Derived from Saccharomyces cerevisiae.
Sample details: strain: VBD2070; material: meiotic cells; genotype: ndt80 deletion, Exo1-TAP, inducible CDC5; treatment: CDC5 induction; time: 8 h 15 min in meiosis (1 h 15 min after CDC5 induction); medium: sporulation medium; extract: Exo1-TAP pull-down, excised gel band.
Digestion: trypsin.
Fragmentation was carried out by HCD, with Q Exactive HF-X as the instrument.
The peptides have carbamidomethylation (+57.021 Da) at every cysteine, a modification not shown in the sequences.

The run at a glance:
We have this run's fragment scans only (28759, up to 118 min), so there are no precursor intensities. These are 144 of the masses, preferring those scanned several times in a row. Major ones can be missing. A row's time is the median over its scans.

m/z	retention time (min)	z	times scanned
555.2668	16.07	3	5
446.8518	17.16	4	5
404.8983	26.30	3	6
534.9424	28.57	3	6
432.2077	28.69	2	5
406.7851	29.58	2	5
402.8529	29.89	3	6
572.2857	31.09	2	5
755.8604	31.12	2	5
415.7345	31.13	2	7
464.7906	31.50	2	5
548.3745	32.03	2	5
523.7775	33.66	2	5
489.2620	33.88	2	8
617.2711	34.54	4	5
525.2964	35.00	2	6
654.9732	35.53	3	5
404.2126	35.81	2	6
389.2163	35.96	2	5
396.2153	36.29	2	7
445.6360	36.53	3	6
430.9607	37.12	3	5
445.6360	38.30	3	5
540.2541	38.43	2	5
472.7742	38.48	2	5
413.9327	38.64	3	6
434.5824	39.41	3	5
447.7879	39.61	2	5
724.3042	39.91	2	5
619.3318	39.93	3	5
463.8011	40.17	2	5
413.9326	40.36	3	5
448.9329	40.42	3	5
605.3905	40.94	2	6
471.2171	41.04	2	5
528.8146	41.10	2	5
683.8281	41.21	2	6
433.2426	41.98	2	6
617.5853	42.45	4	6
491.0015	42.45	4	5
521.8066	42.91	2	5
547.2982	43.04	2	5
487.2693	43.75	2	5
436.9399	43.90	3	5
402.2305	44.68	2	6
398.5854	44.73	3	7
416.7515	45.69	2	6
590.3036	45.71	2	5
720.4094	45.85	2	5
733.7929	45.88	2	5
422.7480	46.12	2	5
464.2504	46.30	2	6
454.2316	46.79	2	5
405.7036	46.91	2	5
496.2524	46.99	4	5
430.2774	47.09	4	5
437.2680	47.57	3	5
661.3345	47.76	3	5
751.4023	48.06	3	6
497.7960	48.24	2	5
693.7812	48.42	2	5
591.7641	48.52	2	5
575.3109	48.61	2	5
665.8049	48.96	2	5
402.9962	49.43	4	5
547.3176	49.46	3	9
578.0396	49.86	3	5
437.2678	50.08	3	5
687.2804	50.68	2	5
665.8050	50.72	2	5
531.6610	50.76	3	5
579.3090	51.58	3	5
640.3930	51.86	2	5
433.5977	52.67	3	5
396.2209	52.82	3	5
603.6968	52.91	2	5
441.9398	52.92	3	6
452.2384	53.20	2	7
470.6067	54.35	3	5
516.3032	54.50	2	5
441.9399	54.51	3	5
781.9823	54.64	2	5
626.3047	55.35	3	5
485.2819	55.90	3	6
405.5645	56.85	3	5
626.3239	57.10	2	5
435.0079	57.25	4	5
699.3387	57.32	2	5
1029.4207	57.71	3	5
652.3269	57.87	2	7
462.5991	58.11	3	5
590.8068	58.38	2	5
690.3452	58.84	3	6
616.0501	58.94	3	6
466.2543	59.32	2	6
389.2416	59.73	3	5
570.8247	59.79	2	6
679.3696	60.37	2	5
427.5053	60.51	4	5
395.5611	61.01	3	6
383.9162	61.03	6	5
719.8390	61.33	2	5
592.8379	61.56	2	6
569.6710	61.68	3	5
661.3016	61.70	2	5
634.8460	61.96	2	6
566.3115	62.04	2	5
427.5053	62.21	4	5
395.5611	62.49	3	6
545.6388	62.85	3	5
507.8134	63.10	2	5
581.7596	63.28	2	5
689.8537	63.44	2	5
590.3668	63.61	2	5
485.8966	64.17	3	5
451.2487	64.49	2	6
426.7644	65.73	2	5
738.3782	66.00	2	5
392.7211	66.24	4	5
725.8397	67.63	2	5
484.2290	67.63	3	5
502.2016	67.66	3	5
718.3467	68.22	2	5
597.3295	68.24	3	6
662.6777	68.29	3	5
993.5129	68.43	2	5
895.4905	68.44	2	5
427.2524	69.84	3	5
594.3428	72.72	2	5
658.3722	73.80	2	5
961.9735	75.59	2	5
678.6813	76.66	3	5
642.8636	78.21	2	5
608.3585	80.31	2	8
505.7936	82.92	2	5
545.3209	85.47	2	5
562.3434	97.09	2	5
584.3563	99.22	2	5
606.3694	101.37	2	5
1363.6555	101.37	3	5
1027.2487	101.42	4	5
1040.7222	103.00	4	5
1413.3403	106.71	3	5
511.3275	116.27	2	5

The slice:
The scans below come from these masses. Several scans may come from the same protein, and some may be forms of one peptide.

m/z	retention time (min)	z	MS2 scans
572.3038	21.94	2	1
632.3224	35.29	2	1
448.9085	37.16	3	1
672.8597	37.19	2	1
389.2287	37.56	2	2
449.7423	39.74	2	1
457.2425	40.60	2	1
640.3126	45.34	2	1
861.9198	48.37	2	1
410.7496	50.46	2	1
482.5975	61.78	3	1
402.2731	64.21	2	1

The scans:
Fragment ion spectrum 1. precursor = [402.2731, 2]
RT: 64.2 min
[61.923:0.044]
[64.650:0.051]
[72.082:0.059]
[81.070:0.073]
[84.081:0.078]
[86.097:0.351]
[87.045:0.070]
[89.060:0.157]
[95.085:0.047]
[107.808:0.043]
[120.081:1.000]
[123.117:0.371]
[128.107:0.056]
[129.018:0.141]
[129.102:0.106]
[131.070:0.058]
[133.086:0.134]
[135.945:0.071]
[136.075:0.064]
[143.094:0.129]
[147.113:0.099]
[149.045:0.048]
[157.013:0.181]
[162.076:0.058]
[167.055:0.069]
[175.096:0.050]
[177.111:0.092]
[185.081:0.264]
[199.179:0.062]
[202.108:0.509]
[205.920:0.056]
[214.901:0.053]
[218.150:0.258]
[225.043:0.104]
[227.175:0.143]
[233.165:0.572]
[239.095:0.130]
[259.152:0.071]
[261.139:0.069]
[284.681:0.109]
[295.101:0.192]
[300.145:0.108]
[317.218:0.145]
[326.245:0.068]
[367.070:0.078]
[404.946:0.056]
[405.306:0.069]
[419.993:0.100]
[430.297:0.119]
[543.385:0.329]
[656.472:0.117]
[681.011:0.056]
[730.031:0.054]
Ion assignments:
mz,ion
147.113,y1 +K
218.150,y2 +A
317.218,y3 +V
430.297,y4 +L
543.385,y5 +L
656.472,y6 +L
129.102,y1-H2O
233.165,a2
199.179,internal LL-CO
227.175,internal LL
326.245,internal LLV
72.082,Imm-V
84.081,Imm-K-NH3
86.097,Imm-L/I
120.081,Imm-F
Putative peptide: FLLLVAK, probability 99%
Protein: Regulatory protein LEU3 (LEU3, P08638)

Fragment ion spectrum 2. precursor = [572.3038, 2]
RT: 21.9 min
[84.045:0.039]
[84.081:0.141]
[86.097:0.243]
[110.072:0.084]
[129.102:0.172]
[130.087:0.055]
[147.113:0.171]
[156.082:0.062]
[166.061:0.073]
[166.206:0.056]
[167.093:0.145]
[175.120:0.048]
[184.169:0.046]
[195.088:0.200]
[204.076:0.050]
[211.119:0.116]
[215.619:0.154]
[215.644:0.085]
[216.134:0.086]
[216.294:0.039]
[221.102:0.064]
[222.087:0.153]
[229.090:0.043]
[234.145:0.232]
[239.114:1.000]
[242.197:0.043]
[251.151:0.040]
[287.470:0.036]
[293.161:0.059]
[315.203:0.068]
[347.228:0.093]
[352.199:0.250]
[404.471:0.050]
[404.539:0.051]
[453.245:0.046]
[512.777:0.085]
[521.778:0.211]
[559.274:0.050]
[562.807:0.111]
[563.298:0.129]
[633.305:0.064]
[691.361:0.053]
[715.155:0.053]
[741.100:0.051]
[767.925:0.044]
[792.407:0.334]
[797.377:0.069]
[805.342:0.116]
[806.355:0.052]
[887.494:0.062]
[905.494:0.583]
Ion assignments:
mz,ion
147.113,y1 +K
234.145,y2 +S
347.228,y3 +I
691.361,y6 +ESQ
792.407,y7 +T
905.494,y8 +L
521.778,y9^2 +H
239.114,b2 +TH
352.199,b3 +L
453.245,b4 +T
797.377,b7 +ESQ
129.102,y1-H2O
130.087,y1-NH3
216.134,y2-H2O
512.777,y9-H2O^2
221.102,b2-H2O
211.119,a2
563.298,precursor-H2O^2
251.151,internal HL
84.045,Imm-E-H2O
84.081,Imm-K-NH3
86.097,Imm-L/I
110.072,Imm-H
Putative peptide: THLTESQISK, probability 99%
Protein: Uncharacterized protein YMR178W (YMR178W, Q03219)

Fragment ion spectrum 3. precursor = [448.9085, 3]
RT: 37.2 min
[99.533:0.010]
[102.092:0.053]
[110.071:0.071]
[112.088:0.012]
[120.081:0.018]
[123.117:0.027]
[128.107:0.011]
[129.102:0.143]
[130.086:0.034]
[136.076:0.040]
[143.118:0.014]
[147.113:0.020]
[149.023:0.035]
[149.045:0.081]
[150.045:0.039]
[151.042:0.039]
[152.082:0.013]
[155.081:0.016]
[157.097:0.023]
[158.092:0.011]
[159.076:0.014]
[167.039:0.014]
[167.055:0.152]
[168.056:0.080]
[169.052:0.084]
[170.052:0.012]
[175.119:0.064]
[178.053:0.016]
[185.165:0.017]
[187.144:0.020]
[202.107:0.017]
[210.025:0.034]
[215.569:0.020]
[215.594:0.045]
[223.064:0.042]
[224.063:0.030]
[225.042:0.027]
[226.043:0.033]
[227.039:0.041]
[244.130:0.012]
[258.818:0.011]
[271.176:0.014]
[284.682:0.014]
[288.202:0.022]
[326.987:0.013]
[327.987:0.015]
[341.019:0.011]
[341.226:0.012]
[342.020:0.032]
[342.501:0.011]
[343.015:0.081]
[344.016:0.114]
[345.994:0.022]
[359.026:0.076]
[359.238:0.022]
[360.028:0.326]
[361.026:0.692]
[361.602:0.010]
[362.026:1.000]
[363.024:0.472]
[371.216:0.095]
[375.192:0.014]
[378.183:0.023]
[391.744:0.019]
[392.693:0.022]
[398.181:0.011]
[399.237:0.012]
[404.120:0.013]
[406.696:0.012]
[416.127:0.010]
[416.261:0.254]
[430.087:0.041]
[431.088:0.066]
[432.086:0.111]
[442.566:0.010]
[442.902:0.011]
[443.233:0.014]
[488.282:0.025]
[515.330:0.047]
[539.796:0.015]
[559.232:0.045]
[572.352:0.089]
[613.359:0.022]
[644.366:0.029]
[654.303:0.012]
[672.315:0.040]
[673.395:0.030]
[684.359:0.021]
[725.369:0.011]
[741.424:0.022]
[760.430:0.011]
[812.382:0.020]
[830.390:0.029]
Ion assignments:
mz,ion
175.119,y1 +R
288.202,y2 +I
359.238,y3 +A
416.261,y4 +G
515.330,y5 +V
572.352,y6 +G
673.395,y7 +T
244.130,b2 +KD
559.232,b5 +EEG
672.315,b6 +L
830.390,b8 +TG
158.092,y1-NH3
271.176,y2-NH3
341.226,y3-H2O
399.237,y4-NH3
654.303,b6-H2O
378.183,b7-H2O^2
812.382,b8-H2O
406.696,b8-H2O^2
442.902,precursor-H2O^3
443.233,precursor-NH3^3
112.088,Imm-R-NH3
Putative peptide: KDEEGLTGVGAIR, probability 90%
Protein: Transcriptional activator ARO80 (ARO80, Q04052)

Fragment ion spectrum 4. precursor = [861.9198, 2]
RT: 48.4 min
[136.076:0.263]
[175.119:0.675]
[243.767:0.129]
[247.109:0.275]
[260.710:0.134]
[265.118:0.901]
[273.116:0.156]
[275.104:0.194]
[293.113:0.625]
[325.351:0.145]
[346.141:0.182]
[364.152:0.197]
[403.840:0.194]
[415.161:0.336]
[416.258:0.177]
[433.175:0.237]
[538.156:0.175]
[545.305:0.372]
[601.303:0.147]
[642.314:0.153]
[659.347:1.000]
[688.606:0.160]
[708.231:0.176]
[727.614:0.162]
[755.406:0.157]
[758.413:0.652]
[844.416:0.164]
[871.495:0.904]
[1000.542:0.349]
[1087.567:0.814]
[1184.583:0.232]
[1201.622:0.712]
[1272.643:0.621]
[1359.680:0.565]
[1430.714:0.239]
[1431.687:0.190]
Ion assignments:
mz,ion
175.119,y1 +R
416.258,y3 +QI
545.305,y4 +E
659.347,y5 +N
758.413,y6 +V
871.495,y7 +L
1000.542,y8 +E
1087.567,y9 +S
1201.622,y10 +N
601.303,y10^2
1272.643,y11 +A
1359.680,y12 +S
1430.714,y13 +A
293.113,b2 +EY
364.152,b3 +A
642.314,y5-NH3
1184.583,y10-NH3
275.104,b2-H2O
346.141,b3-H2O
433.175,b4-H2O
265.118,a2
273.116,internal SAN
136.076,Imm-Y
Putative peptide: EYASANSELVNEQIR, probability 99%
Protein: Regulatory protein LEU3 (LEU3, P08638)

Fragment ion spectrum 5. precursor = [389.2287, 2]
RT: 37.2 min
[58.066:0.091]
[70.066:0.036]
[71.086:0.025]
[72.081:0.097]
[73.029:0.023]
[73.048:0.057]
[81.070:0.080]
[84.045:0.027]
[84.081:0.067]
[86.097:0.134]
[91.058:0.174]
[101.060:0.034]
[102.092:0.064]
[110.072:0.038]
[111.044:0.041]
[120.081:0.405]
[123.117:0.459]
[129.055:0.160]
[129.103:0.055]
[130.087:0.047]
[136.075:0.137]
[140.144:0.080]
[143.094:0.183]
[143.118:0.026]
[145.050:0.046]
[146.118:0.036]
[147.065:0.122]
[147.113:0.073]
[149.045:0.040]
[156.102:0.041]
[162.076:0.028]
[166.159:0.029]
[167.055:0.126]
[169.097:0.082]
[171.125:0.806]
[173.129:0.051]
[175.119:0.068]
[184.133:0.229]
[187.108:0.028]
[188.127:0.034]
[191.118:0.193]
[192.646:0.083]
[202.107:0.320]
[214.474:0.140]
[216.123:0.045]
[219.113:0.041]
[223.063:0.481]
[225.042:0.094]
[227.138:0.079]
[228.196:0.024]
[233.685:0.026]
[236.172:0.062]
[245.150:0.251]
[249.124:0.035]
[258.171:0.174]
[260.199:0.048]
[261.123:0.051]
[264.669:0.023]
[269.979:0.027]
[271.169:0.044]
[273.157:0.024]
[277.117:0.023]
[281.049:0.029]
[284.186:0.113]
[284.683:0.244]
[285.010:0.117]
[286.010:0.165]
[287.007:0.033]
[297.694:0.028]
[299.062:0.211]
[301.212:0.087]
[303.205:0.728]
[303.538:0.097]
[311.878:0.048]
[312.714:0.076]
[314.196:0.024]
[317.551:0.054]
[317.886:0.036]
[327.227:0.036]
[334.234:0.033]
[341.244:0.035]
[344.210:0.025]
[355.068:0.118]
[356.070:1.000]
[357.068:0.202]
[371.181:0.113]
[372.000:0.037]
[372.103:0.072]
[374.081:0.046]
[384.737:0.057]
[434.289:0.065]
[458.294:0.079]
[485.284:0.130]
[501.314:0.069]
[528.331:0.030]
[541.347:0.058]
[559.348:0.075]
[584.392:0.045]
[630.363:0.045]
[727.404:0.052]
Ion assignments:
mz,ion
147.113,y1 +K
260.199,y2 +L
458.294,y4 +PT
559.348,y5 +T
219.113,b2 +AF
129.103,y1-H2O
130.087,y1-NH3
271.169,y5-H2O^2
191.118,a2
70.066,Imm-P
84.081,Imm-K-NH3
86.097,Imm-L/I
120.081,Imm-F
Putative peptide: AFTPTLK, probability 80%; alternatively none of these, probability 20%
Protein: Uncharacterized protein YMR178W (YMR178W, Q03219), if the peptide is right

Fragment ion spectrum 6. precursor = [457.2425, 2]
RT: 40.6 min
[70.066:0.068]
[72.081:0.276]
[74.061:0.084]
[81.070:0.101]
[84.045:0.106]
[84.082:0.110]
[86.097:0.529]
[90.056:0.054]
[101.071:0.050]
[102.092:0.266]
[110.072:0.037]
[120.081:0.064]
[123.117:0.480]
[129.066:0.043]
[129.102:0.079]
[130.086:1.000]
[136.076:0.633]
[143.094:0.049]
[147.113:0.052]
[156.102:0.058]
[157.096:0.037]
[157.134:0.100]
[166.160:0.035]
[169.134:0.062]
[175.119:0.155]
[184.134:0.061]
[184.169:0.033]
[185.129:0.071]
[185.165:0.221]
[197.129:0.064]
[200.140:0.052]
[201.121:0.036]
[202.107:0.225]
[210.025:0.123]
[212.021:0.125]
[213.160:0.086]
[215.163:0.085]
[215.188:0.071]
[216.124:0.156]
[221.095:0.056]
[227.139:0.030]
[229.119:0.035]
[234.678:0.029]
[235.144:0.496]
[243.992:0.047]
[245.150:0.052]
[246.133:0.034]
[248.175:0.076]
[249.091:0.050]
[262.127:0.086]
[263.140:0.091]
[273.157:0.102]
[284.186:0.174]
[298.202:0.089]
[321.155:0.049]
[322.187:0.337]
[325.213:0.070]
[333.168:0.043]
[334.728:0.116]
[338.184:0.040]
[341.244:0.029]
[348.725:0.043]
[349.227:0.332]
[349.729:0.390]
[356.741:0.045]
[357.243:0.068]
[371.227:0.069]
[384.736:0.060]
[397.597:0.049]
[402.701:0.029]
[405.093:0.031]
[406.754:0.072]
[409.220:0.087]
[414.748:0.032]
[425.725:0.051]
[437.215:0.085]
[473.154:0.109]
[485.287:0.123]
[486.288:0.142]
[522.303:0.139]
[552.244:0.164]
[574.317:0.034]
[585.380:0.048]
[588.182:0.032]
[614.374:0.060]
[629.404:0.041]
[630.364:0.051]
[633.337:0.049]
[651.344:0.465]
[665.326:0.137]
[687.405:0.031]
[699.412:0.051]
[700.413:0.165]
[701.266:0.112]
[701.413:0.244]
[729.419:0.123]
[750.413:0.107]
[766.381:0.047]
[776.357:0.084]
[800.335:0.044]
Ion assignments:
mz,ion
175.119,y1 +R
338.184,y2 +Y
409.220,y3 +A
522.303,y4 +L
651.344,y5 +E
750.413,y6 +V
263.140,b2 +YV
321.155,y2-NH3
633.337,y5-H2O
235.144,a2
72.081,Imm-V
84.045,Imm-E-H2O
86.097,Imm-L/I
136.076,Imm-Y
Putative peptide: YVELAYR, probability 99%
Protein: Transcriptional activator ARO80 (ARO80, Q04052)

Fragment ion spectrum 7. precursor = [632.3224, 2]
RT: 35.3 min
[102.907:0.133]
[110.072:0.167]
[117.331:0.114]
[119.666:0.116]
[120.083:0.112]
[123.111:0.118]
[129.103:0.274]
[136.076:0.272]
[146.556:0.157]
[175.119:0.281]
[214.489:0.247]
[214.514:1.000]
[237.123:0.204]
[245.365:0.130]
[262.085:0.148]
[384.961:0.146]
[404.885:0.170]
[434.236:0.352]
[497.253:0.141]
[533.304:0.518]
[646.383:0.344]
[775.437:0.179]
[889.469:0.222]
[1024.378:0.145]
Ion assignments:
mz,ion
175.119,y1 +R
434.236,y4 +TSA
533.304,y5 +V
646.383,y6 +I
775.437,y7 +E
889.469,y8 +N
Putative peptide: LNM[Oxidation]NEIVTSAR, probability 95%
Protein: Transcriptional activator ARO80 (ARO80, Q04052)

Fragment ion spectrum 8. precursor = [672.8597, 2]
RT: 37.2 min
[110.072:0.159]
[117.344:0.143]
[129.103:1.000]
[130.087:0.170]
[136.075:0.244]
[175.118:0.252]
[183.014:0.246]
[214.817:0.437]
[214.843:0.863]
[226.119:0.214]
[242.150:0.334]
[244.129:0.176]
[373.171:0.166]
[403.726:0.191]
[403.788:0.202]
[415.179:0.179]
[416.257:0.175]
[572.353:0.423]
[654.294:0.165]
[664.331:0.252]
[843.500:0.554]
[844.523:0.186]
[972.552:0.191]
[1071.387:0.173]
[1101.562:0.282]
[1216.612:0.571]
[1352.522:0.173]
The same neutral mass as scan 3, in a different charge state and at about the same time. Recurring here: scan 3's b2, y1, y4 and y6.
Ion assignments:
mz,ion
175.118,y1 +R
416.257,y4 +GAI
572.353,y6 +GV
843.500,y9 +GLT
972.552,y10 +E
1216.612,y12 +DE
244.129,b2 +KD
373.171,b3 +E
226.119,b2-H2O
242.150,internal GAI
Putative peptide: KDEEGLTGVGAIR, probability 99%
Protein: Transcriptional activator ARO80 (ARO80, Q04052)

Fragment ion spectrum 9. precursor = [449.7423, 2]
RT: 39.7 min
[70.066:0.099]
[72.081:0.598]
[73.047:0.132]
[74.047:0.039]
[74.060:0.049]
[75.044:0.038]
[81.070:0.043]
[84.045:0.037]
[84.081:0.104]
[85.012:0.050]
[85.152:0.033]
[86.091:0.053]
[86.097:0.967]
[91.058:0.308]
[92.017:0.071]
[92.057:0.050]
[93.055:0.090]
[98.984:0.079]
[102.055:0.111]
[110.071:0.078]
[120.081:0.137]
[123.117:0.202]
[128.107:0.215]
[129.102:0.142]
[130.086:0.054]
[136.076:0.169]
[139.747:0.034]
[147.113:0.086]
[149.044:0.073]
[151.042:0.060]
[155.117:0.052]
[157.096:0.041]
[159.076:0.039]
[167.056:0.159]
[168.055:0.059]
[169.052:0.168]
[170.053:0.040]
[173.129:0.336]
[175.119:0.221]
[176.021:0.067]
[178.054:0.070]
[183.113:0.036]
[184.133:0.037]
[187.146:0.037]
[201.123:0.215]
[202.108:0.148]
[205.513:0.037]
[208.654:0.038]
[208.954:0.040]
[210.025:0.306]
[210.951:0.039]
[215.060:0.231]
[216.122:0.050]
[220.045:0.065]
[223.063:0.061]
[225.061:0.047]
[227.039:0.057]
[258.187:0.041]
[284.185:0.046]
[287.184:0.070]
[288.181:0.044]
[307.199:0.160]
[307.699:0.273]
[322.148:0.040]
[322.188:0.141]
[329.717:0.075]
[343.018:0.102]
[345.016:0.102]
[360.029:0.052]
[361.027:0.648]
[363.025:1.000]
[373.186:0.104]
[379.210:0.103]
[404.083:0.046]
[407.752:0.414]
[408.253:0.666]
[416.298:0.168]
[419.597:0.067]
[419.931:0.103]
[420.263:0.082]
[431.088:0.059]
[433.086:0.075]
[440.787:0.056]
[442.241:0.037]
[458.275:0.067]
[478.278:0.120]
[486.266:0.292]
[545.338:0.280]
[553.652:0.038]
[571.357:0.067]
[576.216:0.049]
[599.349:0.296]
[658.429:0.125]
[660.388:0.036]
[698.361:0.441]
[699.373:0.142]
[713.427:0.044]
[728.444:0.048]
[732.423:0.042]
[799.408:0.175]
Ion assignments:
mz,ion
175.119,y1 +R
322.188,y2 +F
379.210,y3 +G
478.278,y4 +V
698.361,y6 +GY
799.408,y7 +T
201.123,b2 +VT
183.113,b2-H2O
173.129,a2
72.081,Imm-V
74.060,Imm-T
120.081,Imm-F
136.076,Imm-Y
Putative peptide: VTGYVGFR, probability 99%
Protein: Ubiquitin carboxyl-terminal hydrolase 15 (UBP15, P50101)

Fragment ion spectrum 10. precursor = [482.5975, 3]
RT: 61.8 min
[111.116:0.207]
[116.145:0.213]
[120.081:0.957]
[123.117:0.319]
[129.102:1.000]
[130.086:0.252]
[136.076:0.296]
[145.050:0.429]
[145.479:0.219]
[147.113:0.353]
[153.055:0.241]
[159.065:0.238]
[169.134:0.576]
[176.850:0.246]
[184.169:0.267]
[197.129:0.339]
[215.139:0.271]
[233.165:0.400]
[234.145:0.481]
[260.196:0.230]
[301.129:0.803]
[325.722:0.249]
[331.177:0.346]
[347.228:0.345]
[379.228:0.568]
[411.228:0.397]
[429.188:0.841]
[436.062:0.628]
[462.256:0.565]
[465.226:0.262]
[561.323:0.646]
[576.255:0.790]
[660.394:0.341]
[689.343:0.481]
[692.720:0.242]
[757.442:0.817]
Ion assignments:
mz,ion
147.113,y1 +K
234.145,y2 +S
347.228,y3 +L
462.256,y4 +D
561.323,y5 +V
660.394,y6 +V
757.442,y7 +P
379.228,y7^2
301.129,b2 +YH
429.188,b3 +Q
576.255,b4 +F
689.343,b5 +L
129.102,y1-H2O
130.086,y1-NH3
169.134,internal PV-CO
197.129,internal PV
120.081,Imm-F
136.076,Imm-Y
Putative peptide: YHQFLPVVDLSK, probability 99%
Protein: Regulatory protein LEU3 (LEU3, P08638)

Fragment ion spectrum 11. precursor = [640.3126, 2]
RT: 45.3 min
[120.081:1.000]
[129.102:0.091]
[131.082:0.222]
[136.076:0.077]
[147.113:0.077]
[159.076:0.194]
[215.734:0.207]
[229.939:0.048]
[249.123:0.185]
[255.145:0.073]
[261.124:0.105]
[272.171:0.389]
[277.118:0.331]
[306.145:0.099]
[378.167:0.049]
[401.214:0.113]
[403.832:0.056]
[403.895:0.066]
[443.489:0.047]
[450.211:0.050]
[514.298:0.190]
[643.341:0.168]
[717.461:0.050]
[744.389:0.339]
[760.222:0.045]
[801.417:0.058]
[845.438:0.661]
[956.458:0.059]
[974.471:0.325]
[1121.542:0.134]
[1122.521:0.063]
Ion assignments:
mz,ion
272.171,y2 +PR
401.214,y3 +E
514.298,y4 +I
643.341,y5 +E
744.389,y6 +T
845.438,y7 +T
974.471,y8 +E
1121.542,y9 +F
159.076,b2 +SA
306.145,b3 +F
255.145,y2-NH3
131.082,a2
249.123,internal FE-CO
277.118,internal FE
378.167,internal FET
120.081,Imm-F
Putative peptide: SAFETTEIEPR, probability 99%
Protein: Regulatory protein LEU3 (LEU3, P08638)

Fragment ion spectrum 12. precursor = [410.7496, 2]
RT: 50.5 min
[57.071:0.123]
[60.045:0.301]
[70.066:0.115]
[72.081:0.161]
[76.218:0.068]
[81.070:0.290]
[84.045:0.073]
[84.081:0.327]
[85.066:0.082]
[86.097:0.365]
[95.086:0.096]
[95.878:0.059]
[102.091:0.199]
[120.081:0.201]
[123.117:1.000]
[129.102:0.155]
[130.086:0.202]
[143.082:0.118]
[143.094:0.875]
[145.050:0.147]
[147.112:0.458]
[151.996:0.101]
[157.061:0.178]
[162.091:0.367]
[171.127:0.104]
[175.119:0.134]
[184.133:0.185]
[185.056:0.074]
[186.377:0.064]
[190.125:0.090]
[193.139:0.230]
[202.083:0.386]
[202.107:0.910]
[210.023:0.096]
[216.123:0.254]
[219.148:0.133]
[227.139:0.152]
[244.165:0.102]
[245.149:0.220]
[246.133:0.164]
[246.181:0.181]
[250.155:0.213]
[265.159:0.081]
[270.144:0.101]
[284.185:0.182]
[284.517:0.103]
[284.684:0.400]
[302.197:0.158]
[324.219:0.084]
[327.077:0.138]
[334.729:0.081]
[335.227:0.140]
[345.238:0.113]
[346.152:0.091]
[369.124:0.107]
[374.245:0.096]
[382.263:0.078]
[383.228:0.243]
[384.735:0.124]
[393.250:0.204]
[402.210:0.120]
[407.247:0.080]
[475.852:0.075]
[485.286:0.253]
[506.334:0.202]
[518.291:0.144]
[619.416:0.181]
Ion assignments:
mz,ion
147.112,y1 +K
246.181,y2 +V
393.250,y3 +F
506.334,y4 +L
619.416,y5 +L
202.083,b2 +SN
129.102,y1-H2O
130.086,y1-NH3
185.056,b2-NH3
60.045,a1
374.245,internal LLF
72.081,Imm-V
84.081,Imm-K-NH3
86.097,Imm-L/I
120.081,Imm-F
Putative peptide: SNLLFVK, probability 90%
Protein: Ubiquitin carboxyl-terminal hydrolase 15 (UBP15, P50101)

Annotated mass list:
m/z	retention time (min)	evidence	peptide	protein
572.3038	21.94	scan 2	THLTESQISK	YMR178W
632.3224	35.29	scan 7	LNM[Oxidation]NEIVTSAR	ARO80
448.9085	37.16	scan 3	KDEEGLTGVGAIR	ARO80
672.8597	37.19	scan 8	KDEEGLTGVGAIR	ARO80
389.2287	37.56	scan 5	AFTPTLK (uncertain)	YMR178W, if the peptide is right
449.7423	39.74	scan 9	VTGYVGFR	UBP15
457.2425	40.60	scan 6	YVELAYR	ARO80
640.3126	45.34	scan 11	SAFETTEIEPR	LEU3
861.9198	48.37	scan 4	EYASANSELVNEQIR	LEU3
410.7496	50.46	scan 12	SNLLFVK	UBP15
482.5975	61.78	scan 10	YHQFLPVVDLSK	LEU3
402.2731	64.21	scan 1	FLLLVAK	LEU3

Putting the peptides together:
- Scans 1, 4, 10 and 11: 4 peptides of Regulatory protein LEU3 (LEU3, P08638). These scans cover residues 132-142, 217-228, 344-358 and 467-473 of its 886 residues.
- Scans 3, 6, 7 and 8: 3 peptides of Transcriptional activator ARO80 (ARO80, Q04052). These scans cover residues 378-390 and 657-674 of its 950 residues.
- Scans 9 and 12: 2 peptides of Ubiquitin carboxyl-terminal hydrolase 15 (UBP15, P50101). These scans cover residues 201-208 and 772-778 of its 1230 residues.